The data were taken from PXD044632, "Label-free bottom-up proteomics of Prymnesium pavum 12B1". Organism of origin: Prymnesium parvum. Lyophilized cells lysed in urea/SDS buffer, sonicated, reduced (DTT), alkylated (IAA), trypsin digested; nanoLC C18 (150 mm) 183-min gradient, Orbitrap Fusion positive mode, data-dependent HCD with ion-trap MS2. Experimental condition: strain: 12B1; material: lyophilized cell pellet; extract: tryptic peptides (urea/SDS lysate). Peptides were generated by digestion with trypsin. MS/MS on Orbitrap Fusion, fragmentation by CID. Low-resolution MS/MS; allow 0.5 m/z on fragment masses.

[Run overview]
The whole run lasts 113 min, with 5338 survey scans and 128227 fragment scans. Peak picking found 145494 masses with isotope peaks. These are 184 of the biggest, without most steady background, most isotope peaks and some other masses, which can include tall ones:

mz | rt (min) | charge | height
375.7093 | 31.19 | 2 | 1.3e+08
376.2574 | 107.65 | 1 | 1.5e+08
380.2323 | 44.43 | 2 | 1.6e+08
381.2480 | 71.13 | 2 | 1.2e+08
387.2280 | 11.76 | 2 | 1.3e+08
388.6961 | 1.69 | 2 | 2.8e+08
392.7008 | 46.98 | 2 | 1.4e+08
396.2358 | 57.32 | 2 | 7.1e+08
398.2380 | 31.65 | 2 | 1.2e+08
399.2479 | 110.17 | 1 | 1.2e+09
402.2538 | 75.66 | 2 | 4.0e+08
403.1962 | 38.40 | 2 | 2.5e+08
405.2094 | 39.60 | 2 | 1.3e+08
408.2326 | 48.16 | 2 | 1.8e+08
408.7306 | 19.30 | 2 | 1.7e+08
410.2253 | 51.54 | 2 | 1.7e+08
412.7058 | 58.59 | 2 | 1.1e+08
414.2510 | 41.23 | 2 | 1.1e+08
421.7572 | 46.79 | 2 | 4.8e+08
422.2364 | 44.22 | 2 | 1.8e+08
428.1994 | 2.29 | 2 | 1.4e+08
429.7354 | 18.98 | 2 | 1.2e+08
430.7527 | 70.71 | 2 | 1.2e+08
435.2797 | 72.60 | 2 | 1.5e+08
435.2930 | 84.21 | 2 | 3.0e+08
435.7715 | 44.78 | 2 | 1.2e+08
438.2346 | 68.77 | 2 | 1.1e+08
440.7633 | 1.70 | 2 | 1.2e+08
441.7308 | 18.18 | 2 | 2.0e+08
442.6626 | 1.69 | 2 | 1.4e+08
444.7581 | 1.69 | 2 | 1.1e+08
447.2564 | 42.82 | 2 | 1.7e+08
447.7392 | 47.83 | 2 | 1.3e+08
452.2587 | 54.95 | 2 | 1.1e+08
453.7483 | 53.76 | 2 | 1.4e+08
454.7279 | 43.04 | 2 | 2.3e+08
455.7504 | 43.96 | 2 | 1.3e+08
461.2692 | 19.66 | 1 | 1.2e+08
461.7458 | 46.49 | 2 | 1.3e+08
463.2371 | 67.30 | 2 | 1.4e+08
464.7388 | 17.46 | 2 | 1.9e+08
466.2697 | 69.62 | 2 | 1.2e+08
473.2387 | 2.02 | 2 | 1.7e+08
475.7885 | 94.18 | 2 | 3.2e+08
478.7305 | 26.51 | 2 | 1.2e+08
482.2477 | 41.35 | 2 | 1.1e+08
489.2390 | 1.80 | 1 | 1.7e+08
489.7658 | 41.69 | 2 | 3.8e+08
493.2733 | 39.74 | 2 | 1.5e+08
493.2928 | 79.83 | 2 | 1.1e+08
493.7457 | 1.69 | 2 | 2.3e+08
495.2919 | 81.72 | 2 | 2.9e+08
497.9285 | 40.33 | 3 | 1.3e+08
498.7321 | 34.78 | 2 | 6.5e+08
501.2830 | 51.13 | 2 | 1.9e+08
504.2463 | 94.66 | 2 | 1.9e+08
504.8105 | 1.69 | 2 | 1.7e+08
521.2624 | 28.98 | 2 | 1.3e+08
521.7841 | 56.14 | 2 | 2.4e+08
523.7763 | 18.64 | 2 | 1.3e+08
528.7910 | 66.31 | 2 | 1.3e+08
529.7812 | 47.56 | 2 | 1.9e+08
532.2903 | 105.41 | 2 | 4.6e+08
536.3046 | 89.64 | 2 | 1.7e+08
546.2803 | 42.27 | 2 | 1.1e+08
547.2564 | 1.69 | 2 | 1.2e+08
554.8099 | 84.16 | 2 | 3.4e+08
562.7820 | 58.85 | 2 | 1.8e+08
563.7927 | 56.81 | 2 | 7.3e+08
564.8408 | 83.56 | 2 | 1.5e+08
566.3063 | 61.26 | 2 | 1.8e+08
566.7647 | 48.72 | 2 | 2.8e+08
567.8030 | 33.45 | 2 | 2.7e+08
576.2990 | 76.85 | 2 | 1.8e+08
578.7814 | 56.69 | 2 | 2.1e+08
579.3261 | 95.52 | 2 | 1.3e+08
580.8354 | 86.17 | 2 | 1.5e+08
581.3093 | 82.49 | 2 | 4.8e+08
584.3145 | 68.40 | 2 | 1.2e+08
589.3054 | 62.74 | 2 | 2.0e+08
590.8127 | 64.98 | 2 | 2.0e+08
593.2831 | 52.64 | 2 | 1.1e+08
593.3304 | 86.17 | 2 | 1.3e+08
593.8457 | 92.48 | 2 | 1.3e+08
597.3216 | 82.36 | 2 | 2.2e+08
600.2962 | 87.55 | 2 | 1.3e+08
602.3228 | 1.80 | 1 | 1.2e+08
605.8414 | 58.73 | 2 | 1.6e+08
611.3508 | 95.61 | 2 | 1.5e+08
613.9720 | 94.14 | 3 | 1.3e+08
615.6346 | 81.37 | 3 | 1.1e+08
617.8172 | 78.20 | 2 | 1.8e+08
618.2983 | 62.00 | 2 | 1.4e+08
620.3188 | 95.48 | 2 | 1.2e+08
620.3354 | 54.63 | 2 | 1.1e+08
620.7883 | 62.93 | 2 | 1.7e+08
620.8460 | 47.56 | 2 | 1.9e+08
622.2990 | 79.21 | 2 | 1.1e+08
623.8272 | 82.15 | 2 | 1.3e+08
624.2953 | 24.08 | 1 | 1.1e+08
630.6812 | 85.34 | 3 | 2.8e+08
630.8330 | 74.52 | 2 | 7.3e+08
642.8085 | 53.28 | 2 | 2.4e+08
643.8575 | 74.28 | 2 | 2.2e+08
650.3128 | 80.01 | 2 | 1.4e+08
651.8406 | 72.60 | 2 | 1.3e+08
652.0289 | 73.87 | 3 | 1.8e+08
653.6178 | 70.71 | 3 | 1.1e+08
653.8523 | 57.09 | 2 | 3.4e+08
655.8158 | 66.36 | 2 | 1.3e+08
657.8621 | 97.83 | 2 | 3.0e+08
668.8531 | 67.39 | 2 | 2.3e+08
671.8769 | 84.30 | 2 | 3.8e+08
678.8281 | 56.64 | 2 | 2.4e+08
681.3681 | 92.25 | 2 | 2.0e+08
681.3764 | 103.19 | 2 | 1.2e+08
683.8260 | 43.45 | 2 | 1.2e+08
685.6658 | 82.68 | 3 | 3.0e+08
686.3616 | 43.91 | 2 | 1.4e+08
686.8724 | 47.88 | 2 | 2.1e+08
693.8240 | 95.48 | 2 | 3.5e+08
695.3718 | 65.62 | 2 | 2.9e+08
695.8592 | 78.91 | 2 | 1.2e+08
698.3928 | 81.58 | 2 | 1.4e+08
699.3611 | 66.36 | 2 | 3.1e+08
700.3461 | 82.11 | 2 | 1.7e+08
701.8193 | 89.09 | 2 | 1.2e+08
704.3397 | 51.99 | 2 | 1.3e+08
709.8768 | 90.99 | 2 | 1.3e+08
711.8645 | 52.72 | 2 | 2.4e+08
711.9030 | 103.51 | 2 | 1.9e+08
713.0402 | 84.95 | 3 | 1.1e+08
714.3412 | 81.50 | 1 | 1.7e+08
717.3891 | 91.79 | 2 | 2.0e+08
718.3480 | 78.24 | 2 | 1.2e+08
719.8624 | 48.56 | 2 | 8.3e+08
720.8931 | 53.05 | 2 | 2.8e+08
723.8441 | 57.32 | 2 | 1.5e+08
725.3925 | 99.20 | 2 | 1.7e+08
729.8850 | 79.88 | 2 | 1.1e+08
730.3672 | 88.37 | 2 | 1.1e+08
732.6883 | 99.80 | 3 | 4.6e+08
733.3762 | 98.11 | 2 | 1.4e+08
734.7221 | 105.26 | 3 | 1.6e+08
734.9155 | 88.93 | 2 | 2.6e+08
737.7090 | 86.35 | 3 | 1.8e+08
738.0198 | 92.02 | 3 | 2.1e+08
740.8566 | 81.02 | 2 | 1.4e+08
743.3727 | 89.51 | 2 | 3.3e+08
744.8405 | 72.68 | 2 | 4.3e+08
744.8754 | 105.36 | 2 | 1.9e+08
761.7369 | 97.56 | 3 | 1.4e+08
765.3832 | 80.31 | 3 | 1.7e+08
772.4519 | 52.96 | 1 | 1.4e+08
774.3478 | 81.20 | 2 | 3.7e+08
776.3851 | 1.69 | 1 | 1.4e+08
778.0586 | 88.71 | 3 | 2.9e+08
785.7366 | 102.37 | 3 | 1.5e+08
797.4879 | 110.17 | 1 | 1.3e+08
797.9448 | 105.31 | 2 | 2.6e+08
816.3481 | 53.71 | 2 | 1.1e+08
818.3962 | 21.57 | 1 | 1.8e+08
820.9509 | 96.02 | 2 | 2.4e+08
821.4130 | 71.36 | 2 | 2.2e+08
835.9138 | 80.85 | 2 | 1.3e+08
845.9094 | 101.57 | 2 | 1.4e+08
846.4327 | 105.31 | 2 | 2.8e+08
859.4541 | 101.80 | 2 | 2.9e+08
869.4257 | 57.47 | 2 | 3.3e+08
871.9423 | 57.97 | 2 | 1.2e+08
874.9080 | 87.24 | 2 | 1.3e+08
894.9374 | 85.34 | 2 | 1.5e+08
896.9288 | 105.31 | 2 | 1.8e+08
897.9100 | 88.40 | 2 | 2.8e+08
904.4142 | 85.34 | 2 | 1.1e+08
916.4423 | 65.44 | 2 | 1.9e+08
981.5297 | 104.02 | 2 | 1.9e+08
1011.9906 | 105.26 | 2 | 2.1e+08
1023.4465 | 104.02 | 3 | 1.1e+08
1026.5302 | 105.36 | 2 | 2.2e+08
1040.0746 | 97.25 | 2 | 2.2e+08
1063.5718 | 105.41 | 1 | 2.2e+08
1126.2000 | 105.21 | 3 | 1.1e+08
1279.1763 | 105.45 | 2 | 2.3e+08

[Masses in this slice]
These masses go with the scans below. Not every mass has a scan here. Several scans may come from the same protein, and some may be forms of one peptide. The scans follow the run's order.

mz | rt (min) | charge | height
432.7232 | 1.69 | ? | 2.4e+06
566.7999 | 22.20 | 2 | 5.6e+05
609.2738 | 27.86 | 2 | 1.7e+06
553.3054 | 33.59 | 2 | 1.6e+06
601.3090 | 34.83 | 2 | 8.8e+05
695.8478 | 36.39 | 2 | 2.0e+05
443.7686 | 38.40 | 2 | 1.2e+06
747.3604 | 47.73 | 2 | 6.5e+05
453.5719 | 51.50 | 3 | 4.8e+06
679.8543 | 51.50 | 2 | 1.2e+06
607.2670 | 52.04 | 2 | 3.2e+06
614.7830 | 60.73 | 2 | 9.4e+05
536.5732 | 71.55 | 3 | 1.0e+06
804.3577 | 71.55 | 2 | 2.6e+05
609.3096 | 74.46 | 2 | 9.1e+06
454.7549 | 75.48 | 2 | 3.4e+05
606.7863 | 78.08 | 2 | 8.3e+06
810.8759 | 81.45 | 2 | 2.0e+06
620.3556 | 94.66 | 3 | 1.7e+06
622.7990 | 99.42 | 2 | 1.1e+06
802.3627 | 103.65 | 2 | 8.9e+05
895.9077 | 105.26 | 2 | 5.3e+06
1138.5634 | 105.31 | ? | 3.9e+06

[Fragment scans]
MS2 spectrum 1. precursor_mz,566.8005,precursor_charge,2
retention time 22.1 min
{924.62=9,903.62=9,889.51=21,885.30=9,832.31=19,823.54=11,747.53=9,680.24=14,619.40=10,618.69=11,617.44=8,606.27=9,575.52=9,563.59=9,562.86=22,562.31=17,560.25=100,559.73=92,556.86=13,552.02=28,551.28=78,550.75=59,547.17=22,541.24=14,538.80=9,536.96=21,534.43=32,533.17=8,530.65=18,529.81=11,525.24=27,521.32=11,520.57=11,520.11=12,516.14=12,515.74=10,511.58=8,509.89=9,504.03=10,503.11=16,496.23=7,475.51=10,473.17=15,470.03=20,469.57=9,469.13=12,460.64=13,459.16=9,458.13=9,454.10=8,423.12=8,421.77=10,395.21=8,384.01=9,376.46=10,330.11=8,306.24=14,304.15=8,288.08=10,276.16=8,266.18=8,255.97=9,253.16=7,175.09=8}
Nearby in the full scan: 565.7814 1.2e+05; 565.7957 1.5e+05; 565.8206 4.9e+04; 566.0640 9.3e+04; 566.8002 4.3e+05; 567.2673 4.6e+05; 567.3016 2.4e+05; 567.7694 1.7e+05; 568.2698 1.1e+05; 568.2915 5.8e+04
Peptide call: not identified

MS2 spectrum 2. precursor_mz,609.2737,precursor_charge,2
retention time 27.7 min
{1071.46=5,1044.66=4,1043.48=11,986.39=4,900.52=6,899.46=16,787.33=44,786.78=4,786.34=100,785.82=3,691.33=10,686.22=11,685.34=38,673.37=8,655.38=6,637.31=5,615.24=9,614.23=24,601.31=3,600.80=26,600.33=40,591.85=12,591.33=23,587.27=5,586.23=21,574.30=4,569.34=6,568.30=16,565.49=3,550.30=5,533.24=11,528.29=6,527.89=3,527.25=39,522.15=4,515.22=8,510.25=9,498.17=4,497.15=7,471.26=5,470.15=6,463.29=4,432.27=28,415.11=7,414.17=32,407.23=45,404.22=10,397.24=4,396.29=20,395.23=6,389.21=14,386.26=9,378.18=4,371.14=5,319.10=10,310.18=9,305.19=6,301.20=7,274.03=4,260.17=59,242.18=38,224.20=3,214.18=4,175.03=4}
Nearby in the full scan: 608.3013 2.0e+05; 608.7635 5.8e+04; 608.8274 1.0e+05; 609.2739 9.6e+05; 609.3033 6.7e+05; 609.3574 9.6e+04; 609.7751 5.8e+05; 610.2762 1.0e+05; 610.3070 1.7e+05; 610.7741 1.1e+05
Peptide call: SSGSITASGC[Carbamidomethyl]YK (99%)
From: EF-hand domain-containing protein (AB1Y20_002541, A0AB34JC44)
Explained peaks: y2 = 310.18; y3 = 470.15; y4 = 527.25; y5 = 614.23; y6 = 685.34; y7 = 786.34; y8 = 899.46; y9 = 986.39; y10 = 1043.48; b2 = 175.03; b4 = 319.10; b5 = 432.27; b6 = 533.24; b8 = 691.33; b11 = 1071.46; y4-NH3 = 510.25; b3-H2O = 214.18; b4-H2O = 301.20; b5-H2O = 414.17; b6-H2O = 515.22; b7-H2O = 586.23; b8-H2O = 673.37; a5 = 404.22; precursor-H2O(2+) = 600.33; b5-H2O iso1 = 415.11; b7-H2O iso1 = 587.27; y5 iso1 = 615.24; y6 iso1 = 686.22; y8 iso1 = 900.52; y10 iso1 = 1044.66

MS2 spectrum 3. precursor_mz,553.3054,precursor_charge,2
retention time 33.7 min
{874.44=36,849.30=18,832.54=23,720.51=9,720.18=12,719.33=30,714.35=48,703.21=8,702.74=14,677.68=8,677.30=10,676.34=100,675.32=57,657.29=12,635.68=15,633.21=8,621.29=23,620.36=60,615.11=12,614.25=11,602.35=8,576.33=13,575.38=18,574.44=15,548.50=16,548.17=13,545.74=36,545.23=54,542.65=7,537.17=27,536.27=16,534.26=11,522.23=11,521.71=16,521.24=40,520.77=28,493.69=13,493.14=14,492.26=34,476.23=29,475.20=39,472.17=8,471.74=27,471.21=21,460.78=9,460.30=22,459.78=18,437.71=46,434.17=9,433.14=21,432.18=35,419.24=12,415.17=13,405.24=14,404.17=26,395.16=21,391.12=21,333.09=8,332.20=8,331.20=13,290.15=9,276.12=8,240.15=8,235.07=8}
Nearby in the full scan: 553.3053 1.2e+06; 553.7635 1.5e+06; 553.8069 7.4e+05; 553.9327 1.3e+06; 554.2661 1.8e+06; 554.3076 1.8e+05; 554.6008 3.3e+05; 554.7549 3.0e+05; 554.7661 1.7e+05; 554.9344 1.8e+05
Peptide call: GKAFKGLNDR (90%)
From: DUF7796 domain-containing protein (AB1Y20_007667, A0AB34IYC1)
Explained peaks: y2 = 290.15; y5 = 574.44; y7 = 849.30; b3-NH3 = 240.15; y3 or b4 = 404.17

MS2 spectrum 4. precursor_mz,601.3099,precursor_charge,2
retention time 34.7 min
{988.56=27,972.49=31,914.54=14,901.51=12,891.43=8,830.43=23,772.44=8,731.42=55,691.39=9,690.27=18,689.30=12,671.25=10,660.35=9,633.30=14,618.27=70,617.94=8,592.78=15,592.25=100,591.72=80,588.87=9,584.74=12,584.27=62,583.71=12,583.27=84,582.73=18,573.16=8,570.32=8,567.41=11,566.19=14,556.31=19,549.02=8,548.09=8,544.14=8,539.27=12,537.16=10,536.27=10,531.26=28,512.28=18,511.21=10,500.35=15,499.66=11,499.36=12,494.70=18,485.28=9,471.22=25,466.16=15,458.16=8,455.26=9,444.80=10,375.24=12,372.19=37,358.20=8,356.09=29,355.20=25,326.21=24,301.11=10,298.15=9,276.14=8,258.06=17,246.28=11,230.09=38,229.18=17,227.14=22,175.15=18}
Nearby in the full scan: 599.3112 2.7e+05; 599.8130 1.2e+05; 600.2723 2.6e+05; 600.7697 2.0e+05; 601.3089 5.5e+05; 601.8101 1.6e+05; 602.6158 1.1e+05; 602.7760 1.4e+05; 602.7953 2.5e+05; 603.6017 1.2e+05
Peptide call: TQAAVLSPSDGR (99%)
From: C2 domain-containing protein (AB1Y20_022541, A0AB34JHH2)
Explained peaks: y1 = 175.15; y5 = 531.26; y6 = 618.27; y7 = 731.42; y8 = 830.43; y9 = 901.51; y10 = 972.49; b2 = 230.09; b3 = 301.11; b4 = 372.19; b5 = 471.22; b4-NH3 = 355.20; precursor-H2O(2+) = 592.25

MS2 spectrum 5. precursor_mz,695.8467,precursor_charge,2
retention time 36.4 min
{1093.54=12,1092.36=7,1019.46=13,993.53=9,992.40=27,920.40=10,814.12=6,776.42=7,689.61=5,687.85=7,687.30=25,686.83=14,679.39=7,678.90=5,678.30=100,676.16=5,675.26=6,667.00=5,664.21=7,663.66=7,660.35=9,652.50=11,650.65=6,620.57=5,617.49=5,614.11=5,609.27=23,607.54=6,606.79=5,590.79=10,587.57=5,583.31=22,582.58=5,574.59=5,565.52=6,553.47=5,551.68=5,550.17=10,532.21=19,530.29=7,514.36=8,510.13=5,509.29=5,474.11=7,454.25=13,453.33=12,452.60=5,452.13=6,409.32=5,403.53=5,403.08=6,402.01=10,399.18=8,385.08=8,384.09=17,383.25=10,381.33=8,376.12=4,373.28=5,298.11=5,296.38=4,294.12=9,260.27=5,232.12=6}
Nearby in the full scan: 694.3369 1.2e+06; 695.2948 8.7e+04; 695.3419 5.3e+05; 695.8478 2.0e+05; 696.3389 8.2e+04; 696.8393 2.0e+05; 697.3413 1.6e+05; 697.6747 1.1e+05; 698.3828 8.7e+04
Peptide call: NVMGQLMSGNALR (35%) / other (65%)
From: Protein xylosyltransferase (AB1Y20_006295, A0AB34J286), if the peptide is right
Explained peaks: b4 = 402.01; b4-H2O = 384.09; precursor-H2O(2+) = 686.83

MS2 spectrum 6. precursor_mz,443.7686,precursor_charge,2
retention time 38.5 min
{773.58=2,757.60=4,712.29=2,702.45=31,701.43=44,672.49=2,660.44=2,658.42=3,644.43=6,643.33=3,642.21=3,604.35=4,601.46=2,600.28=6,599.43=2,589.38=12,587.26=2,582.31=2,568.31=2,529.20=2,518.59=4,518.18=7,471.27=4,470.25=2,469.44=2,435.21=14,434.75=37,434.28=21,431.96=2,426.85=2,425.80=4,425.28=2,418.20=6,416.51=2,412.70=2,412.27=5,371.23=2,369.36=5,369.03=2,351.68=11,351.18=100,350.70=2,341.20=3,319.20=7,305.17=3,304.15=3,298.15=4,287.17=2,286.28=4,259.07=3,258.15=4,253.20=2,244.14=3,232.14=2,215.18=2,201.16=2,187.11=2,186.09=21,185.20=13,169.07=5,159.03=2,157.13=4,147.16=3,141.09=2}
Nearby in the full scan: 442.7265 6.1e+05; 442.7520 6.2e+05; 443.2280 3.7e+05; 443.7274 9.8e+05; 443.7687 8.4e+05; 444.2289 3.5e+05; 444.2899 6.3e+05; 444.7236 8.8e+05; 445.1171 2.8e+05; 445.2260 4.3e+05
Peptide call: LALAAAAASK (99%)
From: 3-hydroxyisobutyrate dehydrogenase (AB1Y20_018599, A0AB34JP71)
Explained peaks: y1 = 147.16; y3 = 305.17; y7 = 589.38; y8 = 702.45; y8(2+) = 351.68; b2 = 185.20; b3 = 298.15; b4 = 369.36; b4-H2O = 351.18; a2 = 157.13; a4 = 341.20; precursor-H2O(2+) = 434.75

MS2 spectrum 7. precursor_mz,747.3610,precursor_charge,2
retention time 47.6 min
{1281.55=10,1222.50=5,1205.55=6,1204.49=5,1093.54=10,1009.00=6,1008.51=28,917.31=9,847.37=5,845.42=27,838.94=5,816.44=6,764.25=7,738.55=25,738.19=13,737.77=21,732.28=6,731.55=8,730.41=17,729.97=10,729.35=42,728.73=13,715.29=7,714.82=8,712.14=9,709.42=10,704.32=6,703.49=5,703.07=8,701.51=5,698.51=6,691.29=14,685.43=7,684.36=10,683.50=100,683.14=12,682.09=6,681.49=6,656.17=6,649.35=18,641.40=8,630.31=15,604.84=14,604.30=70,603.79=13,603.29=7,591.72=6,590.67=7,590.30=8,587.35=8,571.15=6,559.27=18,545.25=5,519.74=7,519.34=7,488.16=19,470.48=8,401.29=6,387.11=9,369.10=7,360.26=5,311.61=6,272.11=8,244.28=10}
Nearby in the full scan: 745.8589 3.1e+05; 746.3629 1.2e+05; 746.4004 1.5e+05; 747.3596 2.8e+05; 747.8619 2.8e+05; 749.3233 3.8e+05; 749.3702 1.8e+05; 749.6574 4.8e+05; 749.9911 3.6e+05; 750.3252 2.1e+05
Peptide call: LVDSAYNTAASEPR (99%)
From: Uncharacterized protein (AB1Y20_023108, A0AB34JG35)
Explained peaks: y2 = 272.11; y3 = 401.29; y4 = 488.16; y5 = 559.27; y6 = 630.31; y8 = 845.42; y9 = 1008.51; y12 = 1281.55; y12(2+) = 641.40; y13(2+) = 691.29; b6 = 649.35; b11 = 1093.54; b12 = 1222.50; b8-NH3 = 847.37; b12-H2O = 1204.49; b12-NH3 = 1205.55; precursor-H2O(2+) = 738.55

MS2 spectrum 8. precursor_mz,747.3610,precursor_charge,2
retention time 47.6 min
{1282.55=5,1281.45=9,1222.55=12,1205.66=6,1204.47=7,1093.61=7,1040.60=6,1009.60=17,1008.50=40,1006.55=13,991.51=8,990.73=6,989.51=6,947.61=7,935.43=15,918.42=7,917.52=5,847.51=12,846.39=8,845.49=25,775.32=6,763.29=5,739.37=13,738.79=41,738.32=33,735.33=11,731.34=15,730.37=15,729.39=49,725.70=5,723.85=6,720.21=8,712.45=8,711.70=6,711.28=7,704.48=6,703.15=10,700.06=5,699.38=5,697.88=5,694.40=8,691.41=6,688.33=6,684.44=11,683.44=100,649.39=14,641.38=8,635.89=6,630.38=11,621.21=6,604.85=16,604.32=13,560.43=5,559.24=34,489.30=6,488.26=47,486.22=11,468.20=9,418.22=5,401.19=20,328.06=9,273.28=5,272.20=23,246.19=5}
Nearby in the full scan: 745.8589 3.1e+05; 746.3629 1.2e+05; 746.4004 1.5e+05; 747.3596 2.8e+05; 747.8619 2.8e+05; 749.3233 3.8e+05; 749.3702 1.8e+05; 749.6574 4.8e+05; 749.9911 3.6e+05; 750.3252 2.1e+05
Same precursor as scan 7 and at about the same time. Recurring here: scan 7's y3, y4, y5, y6, y8, y9, y12 and y12(2+).
Peptide call: LVDSAYNTAASEPR (99%)
From: Uncharacterized protein (AB1Y20_023108, A0AB34JG35)
Explained peaks: y2 = 272.20; y3 = 401.19; y4 = 488.26; y5 = 559.24; y6 = 630.38; y7 = 731.34; y8 = 845.49; y9 = 1008.50; y12 = 1281.45; y12(2+) = 641.38; b3 = 328.06; b5 = 486.22; b6 = 649.39; b7 = 763.29; b9 = 935.43; b10 = 1006.55; b11 = 1093.61; b12 = 1222.55; y9-NH3 = 991.51; b5-H2O = 468.20; b9-H2O = 917.52; b9-NH3 = 918.42; b10-NH3 = 989.51; b12-H2O = 1204.47; precursor-H2O(2+) = 738.79; y4 iso1 = 489.30; y5 iso1 = 560.43; y9 iso1 = 1009.60; y12 iso1 = 1282.55

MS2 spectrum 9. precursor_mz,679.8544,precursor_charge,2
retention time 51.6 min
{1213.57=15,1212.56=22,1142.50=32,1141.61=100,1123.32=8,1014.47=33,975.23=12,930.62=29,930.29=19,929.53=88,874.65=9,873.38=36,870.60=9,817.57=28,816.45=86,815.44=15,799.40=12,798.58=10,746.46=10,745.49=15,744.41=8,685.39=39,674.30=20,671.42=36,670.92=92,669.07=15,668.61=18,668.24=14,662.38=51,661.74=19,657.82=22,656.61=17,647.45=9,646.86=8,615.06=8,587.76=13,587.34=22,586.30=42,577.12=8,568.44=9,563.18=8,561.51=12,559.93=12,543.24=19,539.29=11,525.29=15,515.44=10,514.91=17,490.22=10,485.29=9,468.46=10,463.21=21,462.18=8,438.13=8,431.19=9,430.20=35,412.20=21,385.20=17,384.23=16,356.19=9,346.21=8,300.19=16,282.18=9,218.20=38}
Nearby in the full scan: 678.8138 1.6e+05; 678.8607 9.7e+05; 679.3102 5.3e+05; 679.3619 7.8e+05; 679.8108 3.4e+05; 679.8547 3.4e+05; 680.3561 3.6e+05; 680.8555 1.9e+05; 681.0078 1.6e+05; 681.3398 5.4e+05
Peptide call: GGTDVLMVRPDAK (99%)
From: glucose-6-phosphate 1-epimerase (AB1Y20_009316, A0AB34K1R4)
Explained peaks: y2 = 218.20; y5 = 586.30; y6 = 685.39; y7 = 816.45; y8 = 929.53; y9(2+) = 514.91; b6 = 543.24; b7 = 674.30; b11 = 1141.61; b12 = 1212.56; y7-NH3 = 799.40; b6-H2O = 525.29; b5-H2O or y4-H2O = 412.20; y4 or b5 = 430.20; precursor-H2O(2+) = 670.92; y5 iso1 = 587.34; y7 iso1 = 817.57; b11 iso1 = 1142.50; b12 iso1 = 1213.57

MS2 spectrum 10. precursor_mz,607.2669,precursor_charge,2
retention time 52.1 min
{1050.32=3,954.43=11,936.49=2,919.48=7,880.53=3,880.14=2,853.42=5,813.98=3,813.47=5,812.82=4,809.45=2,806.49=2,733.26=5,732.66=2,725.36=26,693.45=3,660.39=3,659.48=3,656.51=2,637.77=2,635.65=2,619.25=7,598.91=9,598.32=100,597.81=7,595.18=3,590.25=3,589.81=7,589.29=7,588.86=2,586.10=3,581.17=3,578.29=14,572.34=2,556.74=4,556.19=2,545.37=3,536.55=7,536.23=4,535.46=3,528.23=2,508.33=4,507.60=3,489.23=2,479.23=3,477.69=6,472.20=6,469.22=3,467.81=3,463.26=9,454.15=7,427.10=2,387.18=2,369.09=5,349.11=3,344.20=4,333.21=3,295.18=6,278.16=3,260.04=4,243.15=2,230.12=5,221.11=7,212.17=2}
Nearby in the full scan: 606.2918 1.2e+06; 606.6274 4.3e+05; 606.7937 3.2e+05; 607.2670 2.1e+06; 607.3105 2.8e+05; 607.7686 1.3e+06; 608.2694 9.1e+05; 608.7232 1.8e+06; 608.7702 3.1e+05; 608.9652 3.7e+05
Peptide call: QMTQFDNAMK (99%)
From: O-methyltransferase C-terminal domain-containing protein (AB1Y20_009594, A0AB34K5E3)
Explained peaks: y2 = 278.16; y4 = 463.26; y5 = 578.29; y6 = 725.36; y7 = 853.42; y8 = 954.43; b2 = 260.04; b4 = 489.23; b2-NH3 = 243.15; b3-NH3 = 344.20; b4-NH3 = 472.20; b5-NH3 = 619.25; b6-H2O = 733.26; b8-NH3 = 919.48; a3 = 333.21; precursor-H2O(2+) = 598.32

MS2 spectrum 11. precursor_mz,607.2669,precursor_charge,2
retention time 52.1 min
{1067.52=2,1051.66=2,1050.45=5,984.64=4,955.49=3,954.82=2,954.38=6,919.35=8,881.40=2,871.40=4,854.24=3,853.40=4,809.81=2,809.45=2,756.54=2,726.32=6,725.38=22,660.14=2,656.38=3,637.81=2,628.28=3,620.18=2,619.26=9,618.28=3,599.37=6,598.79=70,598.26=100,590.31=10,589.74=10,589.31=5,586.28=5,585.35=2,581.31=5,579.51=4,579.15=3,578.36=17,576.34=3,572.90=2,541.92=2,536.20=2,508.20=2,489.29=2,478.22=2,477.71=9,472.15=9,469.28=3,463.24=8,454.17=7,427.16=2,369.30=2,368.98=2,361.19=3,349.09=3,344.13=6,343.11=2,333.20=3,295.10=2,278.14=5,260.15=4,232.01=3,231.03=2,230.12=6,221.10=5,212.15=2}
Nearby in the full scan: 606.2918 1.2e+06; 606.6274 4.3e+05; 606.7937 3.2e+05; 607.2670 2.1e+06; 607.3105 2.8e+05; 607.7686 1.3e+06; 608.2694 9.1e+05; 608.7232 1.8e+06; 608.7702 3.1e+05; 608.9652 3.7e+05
Same precursor as scan 10 and at about the same time. Recurring here: scan 10's b4, y2, y4, y5, y6, y7 and y8.
Peptide call: QMTQFDNAMK (99%)
From: O-methyltransferase C-terminal domain-containing protein (AB1Y20_009594, A0AB34K5E3)
Explained peaks: y2 = 278.14; y3 = 349.09; y4 = 463.24; y5 = 578.36; y6 = 725.38; y7 = 853.40; y8 = 954.38; y8(2+) = 477.71; b3 = 361.19; b4 = 489.29; b3-H2O = 343.11; b3-NH3 = 344.13; b4-NH3 = 472.15; b5-H2O = 618.28; b5-NH3 = 619.26; b8-NH3 = 919.35; b9-NH3 = 1050.45; a3 = 333.20; precursor-H2O(2+) = 598.26; b5-NH3 iso1 = 620.18; y6 iso1 = 726.32

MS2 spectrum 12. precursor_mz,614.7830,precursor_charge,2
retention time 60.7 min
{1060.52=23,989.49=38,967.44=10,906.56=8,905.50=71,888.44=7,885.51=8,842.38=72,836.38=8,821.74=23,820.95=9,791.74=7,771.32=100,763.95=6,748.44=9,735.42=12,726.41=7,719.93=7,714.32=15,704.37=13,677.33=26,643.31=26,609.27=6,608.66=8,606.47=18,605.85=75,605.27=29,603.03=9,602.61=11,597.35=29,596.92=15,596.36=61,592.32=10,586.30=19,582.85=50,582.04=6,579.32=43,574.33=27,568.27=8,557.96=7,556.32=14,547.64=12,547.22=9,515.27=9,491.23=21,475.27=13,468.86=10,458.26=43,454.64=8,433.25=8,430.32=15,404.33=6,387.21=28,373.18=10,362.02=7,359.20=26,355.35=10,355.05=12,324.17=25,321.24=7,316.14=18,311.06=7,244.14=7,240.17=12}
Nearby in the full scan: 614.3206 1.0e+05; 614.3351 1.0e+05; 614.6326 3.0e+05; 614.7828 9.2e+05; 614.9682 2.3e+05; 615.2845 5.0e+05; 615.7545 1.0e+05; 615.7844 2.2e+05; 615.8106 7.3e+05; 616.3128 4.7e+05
Peptide call: APAFAGASFM[Oxidation]DK (99%)
From: glucose-6-phosphate 1-epimerase (AB1Y20_009316, A0AB34K1R4)
Explained peaks: y4 = 556.32; y5 = 643.31; y6 = 714.32; y7 = 771.32; y8 = 842.38; y9 = 989.49; y10 = 1060.52; y11(2+) = 579.32; b3 = 240.17; b4 = 387.21; b5 = 458.26; b6 = 515.27; b7 = 586.30; b10 = 967.44; y2-H2O = 244.14; b7-H2O = 568.27; a4 = 359.20; a5 = 430.32; precursor-H2O(2+) = 605.85

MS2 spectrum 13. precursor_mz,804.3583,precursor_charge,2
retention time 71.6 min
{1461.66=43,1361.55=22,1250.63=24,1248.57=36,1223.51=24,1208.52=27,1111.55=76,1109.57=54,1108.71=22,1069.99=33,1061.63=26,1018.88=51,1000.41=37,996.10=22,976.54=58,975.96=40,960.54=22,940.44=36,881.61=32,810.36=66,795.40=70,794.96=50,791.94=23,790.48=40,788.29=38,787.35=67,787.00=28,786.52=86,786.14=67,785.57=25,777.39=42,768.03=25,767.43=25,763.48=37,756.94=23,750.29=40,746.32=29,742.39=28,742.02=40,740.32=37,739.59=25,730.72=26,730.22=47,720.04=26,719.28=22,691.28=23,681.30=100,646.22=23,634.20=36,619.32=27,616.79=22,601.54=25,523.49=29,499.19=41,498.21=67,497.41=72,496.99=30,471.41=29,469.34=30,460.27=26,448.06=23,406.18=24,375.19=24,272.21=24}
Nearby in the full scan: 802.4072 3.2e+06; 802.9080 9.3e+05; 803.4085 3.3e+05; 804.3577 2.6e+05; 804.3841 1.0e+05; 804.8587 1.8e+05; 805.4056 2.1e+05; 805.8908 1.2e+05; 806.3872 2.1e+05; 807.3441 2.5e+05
Peptide call: FVLHDWSDSDC[Carbamidomethyl]VK (99%)
From: O-methyltransferase C-terminal domain-containing protein (AB1Y20_009594, A0AB34K5E3)
Explained peaks: y3 = 406.18; y7 = 810.36; y9 = 1111.55; y10 = 1248.57; y11 = 1361.55; y11(2+) = 681.30; b4 = 497.41; b8 = 1000.41; b12 = 1461.66; a4 = 469.34; precursor-H2O(2+) = 795.40

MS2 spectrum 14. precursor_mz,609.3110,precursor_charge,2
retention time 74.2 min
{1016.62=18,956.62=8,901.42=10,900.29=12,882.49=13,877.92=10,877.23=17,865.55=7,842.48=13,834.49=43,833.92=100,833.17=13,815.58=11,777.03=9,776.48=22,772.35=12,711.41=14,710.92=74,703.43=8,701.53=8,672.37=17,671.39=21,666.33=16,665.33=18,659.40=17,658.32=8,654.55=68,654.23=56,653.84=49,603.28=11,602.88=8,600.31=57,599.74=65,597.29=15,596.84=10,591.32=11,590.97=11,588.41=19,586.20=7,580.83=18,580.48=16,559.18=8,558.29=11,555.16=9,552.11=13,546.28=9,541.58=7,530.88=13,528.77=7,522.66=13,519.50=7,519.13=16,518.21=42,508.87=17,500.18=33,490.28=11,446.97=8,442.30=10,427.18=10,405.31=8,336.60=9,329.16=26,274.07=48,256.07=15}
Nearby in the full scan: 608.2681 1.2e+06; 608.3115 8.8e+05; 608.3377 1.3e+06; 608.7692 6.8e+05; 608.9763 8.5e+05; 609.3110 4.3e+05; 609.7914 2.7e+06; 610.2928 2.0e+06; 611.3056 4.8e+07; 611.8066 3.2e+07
Peptide call: no confident match

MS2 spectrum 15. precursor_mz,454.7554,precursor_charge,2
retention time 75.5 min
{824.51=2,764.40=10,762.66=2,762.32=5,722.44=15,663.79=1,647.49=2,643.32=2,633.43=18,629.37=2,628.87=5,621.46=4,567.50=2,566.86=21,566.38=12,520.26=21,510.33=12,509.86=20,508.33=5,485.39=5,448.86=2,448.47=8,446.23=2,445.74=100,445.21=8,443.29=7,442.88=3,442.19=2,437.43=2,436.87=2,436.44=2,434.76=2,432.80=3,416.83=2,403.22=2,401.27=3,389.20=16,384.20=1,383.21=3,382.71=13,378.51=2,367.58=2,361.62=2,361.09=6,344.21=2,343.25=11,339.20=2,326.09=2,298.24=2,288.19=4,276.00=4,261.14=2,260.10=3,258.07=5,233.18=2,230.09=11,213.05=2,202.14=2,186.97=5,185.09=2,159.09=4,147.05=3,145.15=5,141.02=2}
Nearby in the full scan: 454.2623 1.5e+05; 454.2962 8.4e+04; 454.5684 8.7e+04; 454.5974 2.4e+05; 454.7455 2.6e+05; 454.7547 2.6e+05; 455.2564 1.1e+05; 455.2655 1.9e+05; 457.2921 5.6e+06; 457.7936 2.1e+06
Peptide call: GETLFTLK (99%)
From: Uncharacterized protein (AB1Y20_023108, A0AB34JG35)
Explained peaks: y1 = 147.05; y3 = 361.09; y4 = 508.33; y6 = 722.44; b2 = 186.97; b3 = 288.19; b4 = 401.27; b7 = 762.32; y3-H2O = 343.25; b4-H2O = 383.21; a2 = 159.09; a5 = 520.26; precursor-H2O(2+) = 445.74

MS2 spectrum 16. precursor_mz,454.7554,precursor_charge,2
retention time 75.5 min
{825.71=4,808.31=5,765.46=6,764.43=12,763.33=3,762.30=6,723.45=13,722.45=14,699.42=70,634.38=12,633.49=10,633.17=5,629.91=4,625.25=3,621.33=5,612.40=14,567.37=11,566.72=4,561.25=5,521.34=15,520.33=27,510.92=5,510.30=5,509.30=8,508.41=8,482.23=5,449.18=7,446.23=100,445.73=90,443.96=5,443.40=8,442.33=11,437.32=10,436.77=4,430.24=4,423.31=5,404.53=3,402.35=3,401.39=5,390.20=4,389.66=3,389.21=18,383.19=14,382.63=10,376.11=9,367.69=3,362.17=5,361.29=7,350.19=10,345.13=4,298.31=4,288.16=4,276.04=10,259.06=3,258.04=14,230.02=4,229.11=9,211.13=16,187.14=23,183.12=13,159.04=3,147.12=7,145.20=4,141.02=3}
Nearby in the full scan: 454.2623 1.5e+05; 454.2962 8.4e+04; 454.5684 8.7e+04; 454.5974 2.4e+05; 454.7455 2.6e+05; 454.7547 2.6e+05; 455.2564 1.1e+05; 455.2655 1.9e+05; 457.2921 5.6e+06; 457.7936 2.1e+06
Same precursor as scan 15 and at about the same time. The peaks in common include scan 15's b2, b3, b4, b7, y1, y3, y4 and y6.
Peptide call: GETLFTLK (98%)
From: Uncharacterized protein (AB1Y20_023108, A0AB34JG35)
Explained peaks: y1 = 147.12; y3 = 361.29; y4 = 508.41; y6 = 722.45; b2 = 187.14; b3 = 288.16; b4 = 401.39; b7 = 762.30; b4-H2O = 383.19; a2 = 159.04; precursor-H2O(2+) = 446.23; b7 iso1 = 763.33

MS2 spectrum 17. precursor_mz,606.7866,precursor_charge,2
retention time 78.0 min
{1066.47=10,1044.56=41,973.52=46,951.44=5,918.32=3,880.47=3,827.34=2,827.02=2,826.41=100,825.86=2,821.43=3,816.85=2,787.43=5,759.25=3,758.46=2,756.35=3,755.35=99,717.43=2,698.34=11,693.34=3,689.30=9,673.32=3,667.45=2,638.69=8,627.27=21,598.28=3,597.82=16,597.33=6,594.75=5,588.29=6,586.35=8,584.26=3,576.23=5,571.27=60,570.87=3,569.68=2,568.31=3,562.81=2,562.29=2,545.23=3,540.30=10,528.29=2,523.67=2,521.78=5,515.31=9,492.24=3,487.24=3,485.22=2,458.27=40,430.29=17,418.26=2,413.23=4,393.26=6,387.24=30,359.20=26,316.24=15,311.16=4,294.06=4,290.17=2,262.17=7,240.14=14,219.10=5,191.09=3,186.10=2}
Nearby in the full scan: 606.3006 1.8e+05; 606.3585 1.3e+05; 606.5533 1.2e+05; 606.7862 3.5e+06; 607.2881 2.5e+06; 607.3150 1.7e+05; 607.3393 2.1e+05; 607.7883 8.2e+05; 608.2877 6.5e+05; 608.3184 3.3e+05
Against scan 12, the neutral mass is about 15.99 Da lighter. Recurring here: that scan's b3, b4, b5, b6 and b7. Shifted by that mass: scan 12's b10 to 951.44, y4 to 540.30, y5 to 627.27, y6 to 698.34, y7 to 755.35.
Peptide call: APAFAGASFMDK (99%)
From: glucose-6-phosphate 1-epimerase (AB1Y20_009316, A0AB34K1R4)
Explained peaks: y2 = 262.17; y3 = 393.26; y4 = 540.30; y5 = 627.27; y6 = 698.34; y7 = 755.35; y8 = 826.41; y9 = 973.52; y10 = 1044.56; y11(2+) = 571.27; b3 = 240.14; b4 = 387.24; b5 = 458.27; b6 = 515.31; b7 = 586.35; b8 = 673.32; b10 = 951.44; b11 = 1066.47; b7-H2O = 568.31; a4 = 359.20; a5 = 430.29; precursor-H2O(2+) = 597.82; y7 iso1 = 756.35

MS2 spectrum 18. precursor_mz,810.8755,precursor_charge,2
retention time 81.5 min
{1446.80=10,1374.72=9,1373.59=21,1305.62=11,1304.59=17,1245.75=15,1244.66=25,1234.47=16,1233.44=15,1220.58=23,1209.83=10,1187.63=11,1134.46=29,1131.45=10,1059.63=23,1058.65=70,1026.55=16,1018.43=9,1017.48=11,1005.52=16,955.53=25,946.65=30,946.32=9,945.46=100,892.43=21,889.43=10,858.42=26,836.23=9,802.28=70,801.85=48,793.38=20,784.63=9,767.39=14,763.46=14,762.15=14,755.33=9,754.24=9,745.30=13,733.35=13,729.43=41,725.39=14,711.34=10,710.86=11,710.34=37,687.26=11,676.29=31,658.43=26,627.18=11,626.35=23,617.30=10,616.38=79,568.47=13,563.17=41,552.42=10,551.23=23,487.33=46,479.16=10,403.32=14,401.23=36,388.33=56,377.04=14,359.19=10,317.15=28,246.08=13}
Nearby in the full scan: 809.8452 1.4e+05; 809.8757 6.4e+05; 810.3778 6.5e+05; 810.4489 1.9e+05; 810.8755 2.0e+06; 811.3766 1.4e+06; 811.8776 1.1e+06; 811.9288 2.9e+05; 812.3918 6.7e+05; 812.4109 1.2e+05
Peptide call: C[Carbamidomethyl]SEGELSELEVAAAR (99%)
From: EF-hand domain-containing protein (AB1Y20_002541, A0AB34JC44)
Explained peaks: y2 = 246.08; y3 = 317.15; y4 = 388.33; y5 = 487.33; y6 = 616.38; y7 = 729.43; y8 = 858.42; y9 = 945.46; y10 = 1058.65; y11 = 1187.63; y12 = 1244.66; y13 = 1373.59; y13(2+) = 687.26; b3 = 377.04; b5 = 563.17; b6 = 676.29; b8 = 892.43; b9 = 1005.52; b10 = 1134.46; b11 = 1233.44; b12 = 1304.59; b14 = 1446.80; b3-H2O = 359.19; b7-H2O = 745.30; precursor-H2O(2+) = 802.28; y6 iso1 = 617.30; y9 iso1 = 946.32; y10 iso1 = 1059.63; y12 iso1 = 1245.75; b12 iso1 = 1305.62; y13 iso1 = 1374.72

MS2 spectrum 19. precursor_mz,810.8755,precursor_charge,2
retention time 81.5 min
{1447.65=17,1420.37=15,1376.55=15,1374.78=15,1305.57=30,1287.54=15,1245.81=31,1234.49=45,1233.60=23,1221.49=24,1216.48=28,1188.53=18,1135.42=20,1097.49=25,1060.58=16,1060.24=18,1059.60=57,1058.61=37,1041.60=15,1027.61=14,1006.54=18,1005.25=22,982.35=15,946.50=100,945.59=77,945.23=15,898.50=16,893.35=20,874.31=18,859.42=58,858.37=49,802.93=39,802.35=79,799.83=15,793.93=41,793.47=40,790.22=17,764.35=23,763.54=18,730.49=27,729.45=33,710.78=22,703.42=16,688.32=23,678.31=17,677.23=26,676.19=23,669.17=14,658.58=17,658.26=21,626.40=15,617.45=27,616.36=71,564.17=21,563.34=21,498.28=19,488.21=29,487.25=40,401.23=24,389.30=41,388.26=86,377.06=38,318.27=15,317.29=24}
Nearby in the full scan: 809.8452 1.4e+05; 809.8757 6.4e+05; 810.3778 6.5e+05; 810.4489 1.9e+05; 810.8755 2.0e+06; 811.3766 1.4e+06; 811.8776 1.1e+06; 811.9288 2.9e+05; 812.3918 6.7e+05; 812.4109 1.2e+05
Same precursor as scan 18 and at about the same time. The peaks in common include scan 18's y3, y4, y5, y6, y7, y8, y9 and y10.
Peptide call: C[Carbamidomethyl]SEGELSELEVAAAR (99%)
From: EF-hand domain-containing protein (AB1Y20_002541, A0AB34JC44)
Explained peaks: y3 = 317.29; y4 = 388.26; y5 = 487.25; y6 = 616.36; y7 = 729.45; y8 = 858.37; y9 = 945.59; y10 = 1058.61; b3 = 377.06; b5 = 563.34; b6 = 676.19; b11 = 1233.60; y10-NH3 = 1041.60; b6-H2O = 658.26; b8-H2O = 874.31; precursor-H2O(2+) = 802.35; y6 iso1 = 617.45

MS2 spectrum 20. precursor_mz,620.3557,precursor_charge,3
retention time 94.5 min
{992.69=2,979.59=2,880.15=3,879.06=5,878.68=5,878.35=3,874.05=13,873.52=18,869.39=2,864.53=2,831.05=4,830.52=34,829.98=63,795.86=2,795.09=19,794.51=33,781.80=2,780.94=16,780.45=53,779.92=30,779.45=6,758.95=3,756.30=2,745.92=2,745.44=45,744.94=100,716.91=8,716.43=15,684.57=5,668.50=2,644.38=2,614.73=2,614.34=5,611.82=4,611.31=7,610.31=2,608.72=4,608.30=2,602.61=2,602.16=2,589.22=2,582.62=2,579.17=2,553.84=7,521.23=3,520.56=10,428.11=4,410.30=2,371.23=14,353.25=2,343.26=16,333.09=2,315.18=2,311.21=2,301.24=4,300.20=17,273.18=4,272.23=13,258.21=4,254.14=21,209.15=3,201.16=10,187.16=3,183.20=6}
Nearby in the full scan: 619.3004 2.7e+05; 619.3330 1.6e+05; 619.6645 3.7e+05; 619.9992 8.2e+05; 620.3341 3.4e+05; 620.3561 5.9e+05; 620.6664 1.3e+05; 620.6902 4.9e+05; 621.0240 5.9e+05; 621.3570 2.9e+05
Peptide call: LSAVGGSFLETLPAQLKK (90%)
From: O-methyltransferase C-terminal domain-containing protein (AB1Y20_009594, A0AB34K5E3)
Explained peaks: y6 = 684.57; y11(2+) = 644.38; y13(2+) = 716.43; y14(2+) = 744.94; y15(2+) = 794.51; y16(2+) = 829.98; y17(2+) = 873.52; b2 = 201.16; b3 = 272.23; b4 = 371.23; y2-NH3 = 258.21; y7-NH3 = 780.45; b2-H2O = 183.20; b3-H2O = 254.14; b4-H2O = 353.25; b5-H2O = 410.30

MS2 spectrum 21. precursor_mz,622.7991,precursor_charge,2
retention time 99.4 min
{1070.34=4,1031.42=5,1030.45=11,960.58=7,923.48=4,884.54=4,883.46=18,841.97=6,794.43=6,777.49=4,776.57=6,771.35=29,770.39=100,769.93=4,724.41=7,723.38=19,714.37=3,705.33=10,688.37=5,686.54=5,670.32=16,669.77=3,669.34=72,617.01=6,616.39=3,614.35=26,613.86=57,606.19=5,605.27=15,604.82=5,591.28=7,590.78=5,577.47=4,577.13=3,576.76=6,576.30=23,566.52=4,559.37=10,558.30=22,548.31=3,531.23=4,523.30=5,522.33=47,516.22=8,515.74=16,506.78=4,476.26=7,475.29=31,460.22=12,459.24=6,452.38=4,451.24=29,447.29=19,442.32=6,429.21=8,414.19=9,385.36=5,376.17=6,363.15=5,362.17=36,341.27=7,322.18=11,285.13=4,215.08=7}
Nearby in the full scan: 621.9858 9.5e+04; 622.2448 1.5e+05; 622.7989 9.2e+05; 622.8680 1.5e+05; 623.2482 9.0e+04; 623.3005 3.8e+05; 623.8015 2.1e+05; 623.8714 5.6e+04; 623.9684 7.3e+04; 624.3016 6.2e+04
Peptide call: VDFLTFAEM[Oxidation]R (99%)
From: EF-hand domain-containing protein (AB1Y20_002541, A0AB34JC44)
Explained peaks: y2 = 322.18; y3 = 451.24; y4 = 522.33; y5 = 669.34; y6 = 770.39; y7 = 883.46; y7(2+) = 442.32; y8 = 1030.45; y8(2+) = 515.74; b2 = 215.08; b3 = 362.17; b4 = 475.29; b5 = 576.30; b6 = 723.38; b7 = 794.43; b8 = 923.48; b5-H2O = 558.30; b6-H2O = 705.33; a4 = 447.29; a5 = 548.31; precursor-H2O(2+) = 613.86; b3 iso1 = 363.15; y3 iso1 = 452.38; b4 iso1 = 476.26; y4 iso1 = 523.30; b5-H2O iso1 = 559.37; b6 iso1 = 724.41; y6 iso1 = 771.35; y7 iso1 = 884.54; y8 iso1 = 1031.42

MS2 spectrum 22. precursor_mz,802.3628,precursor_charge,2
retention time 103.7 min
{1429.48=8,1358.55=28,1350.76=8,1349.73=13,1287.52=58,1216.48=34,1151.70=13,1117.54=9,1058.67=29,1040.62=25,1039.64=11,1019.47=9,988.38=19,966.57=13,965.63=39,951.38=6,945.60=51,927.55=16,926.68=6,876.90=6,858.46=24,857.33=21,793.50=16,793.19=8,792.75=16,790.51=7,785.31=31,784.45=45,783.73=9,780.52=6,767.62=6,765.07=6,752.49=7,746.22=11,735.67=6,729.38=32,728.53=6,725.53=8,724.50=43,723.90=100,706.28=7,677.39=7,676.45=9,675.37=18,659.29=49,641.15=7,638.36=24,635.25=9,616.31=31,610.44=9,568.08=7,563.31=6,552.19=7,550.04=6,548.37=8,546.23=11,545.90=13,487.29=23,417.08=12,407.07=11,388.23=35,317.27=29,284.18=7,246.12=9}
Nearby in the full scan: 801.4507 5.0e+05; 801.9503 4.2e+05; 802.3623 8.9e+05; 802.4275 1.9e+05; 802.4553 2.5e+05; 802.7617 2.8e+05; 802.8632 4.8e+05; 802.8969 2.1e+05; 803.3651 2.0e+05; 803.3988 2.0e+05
Relative to scan 18, this peptide measures about 17.03 Da lighter. The peaks in common include that scan's y3, y4, y5, y6, y7, y8, y9 and y10. Moved by the same mass: that scan's b5 to 546.23, b6 to 659.29, b9 to 988.38, b10 to 1117.54, b11 to 1216.48.
Peptide call: C[Pyro-carbamidomethyl]SEGELSELEVAAAR (70%) / other (30%)
From: EF-hand domain-containing protein (AB1Y20_002541, A0AB34JC44), if the peptide is right
Explained peaks: y2 = 246.12; y3 = 317.27; y4 = 388.23; y5 = 487.29; y6 = 616.31; y7 = 729.38; y8 = 858.46; y9 = 945.60; y10 = 1058.67; b4 = 417.08; b5 = 546.23; b6 = 659.29; b7 = 746.22; b9 = 988.38; b10 = 1117.54; b11 = 1216.48; b12 = 1287.52; b13 = 1358.55; b14 = 1429.48; y9-H2O = 927.55; y10-H2O = 1040.62; b6-H2O = 641.15; b8-H2O = 857.33; precursor-H2O(2+) = 793.50

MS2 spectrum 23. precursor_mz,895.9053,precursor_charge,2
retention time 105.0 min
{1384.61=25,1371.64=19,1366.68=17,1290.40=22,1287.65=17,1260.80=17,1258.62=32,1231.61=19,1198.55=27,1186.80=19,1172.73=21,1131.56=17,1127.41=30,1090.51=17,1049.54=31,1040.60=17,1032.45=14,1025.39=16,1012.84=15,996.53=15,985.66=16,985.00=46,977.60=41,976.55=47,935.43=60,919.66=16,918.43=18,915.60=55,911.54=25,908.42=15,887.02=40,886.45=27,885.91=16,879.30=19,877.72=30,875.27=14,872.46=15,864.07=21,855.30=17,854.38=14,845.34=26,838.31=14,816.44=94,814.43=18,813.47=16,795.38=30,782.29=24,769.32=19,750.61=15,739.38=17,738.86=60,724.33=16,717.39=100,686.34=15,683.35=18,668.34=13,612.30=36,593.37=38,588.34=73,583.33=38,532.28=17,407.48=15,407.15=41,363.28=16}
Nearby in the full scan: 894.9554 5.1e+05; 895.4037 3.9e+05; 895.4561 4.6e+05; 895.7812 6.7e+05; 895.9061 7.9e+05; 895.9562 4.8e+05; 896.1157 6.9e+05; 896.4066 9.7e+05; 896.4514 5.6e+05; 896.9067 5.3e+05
Peptide call: LC[Carbamidomethyl]ESEYTLAMWPYK (99%)
From: glucose-6-phosphate 1-epimerase (AB1Y20_009316, A0AB34K1R4)
Explained peaks: y3 = 407.15; y4 = 593.37; y5 = 724.33; y6 = 795.38; y7 = 908.42; b6 = 782.29; b8 = 996.53; b10 = 1198.55; b11 = 1384.61; y11-NH3 = 1371.64; b11-H2O = 1366.68; precursor-H2O(2+) = 887.02

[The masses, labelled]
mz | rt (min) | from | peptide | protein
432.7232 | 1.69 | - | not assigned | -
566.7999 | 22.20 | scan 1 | not assigned | -
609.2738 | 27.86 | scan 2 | SSGSITASGC[Carbamidomethyl]YK | EF-hand domain-containing protein (A0AB34JC44)
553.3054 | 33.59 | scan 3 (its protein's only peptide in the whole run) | GKAFKGLNDR | DUF7796 domain-containing protein (A0AB34IYC1) (rests on one peptide)
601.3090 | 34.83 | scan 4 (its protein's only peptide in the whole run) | TQAAVLSPSDGR | C2 domain-containing protein (A0AB34JHH2) (rests on one peptide)
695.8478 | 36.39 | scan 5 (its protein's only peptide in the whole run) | NVMGQLMSGNALR (only a guess) | Protein xylosyltransferase (A0AB34J286), if the peptide is right (rests on one peptide)
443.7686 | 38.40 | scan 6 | LALAAAAASK | 3-hydroxyisobutyrate dehydrogenase (A0AB34JP71)
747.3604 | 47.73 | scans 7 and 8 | LVDSAYNTAASEPR | Uncharacterized protein (A0AB34JG35)
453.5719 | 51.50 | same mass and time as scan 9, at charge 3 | GGTDVLMVRPDAK | glucose-6-phosphate 1-epimerase (A0AB34K1R4)
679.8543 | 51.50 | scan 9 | GGTDVLMVRPDAK | glucose-6-phosphate 1-epimerase (A0AB34K1R4)
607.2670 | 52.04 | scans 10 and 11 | QMTQFDNAMK | O-methyltransferase C-terminal domain-containing protein (A0AB34K5E3)
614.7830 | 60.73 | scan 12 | APAFAGASFM[Oxidation]DK | glucose-6-phosphate 1-epimerase (A0AB34K1R4)
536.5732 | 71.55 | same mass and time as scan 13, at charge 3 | FVLHDWSDSDC[Carbamidomethyl]VK | O-methyltransferase C-terminal domain-containing protein (A0AB34K5E3)
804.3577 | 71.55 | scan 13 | FVLHDWSDSDC[Carbamidomethyl]VK | O-methyltransferase C-terminal domain-containing protein (A0AB34K5E3)
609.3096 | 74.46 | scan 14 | not assigned | -
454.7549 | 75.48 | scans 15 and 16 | GETLFTLK | Uncharacterized protein (A0AB34JG35)
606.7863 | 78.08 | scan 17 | APAFAGASFMDK | glucose-6-phosphate 1-epimerase (A0AB34K1R4)
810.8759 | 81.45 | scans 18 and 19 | C[Carbamidomethyl]SEGELSELEVAAAR | EF-hand domain-containing protein (A0AB34JC44)
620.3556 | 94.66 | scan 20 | LSAVGGSFLETLPAQLKK | O-methyltransferase C-terminal domain-containing protein (A0AB34K5E3)
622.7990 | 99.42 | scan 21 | VDFLTFAEM[Oxidation]R | EF-hand domain-containing protein (A0AB34JC44)
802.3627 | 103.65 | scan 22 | C[Pyro-carbamidomethyl]SEGELSELEVAAAR (uncertain) | EF-hand domain-containing protein (A0AB34JC44), if the peptide is right
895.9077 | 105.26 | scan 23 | LC[Carbamidomethyl]ESEYTLAMWPYK | glucose-6-phosphate 1-epimerase (A0AB34K1R4)
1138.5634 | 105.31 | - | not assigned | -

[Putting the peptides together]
- Scans 2, 18, 19 and 21: 3 peptides of EF-hand domain-containing protein (AB1Y20_002541, A0AB34JC44). These scans cover residues 4-30 and 83-92 of its 161 residues. Scan 22 may belong here too.
- Scans 7, 8, 15 and 16: 2 peptides of Uncharacterized protein (AB1Y20_023108, A0AB34JG35). These scans cover residues 125-132 and 222-235 of its 274 residues.
- Scans 9, 12, 17 and 23: 3 peptides of glucose-6-phosphate 1-epimerase (AB1Y20_009316, A0AB34K1R4). These scans cover residues 76-88, 136-149 and 199-210 of its 308 residues.
- Scans 10, 11, 13 and 20: 3 peptides of O-methyltransferase C-terminal domain-containing protein (AB1Y20_009594, A0AB34K5E3). These scans cover residues 202-211, 282-299 and 307-319 of its 404 residues.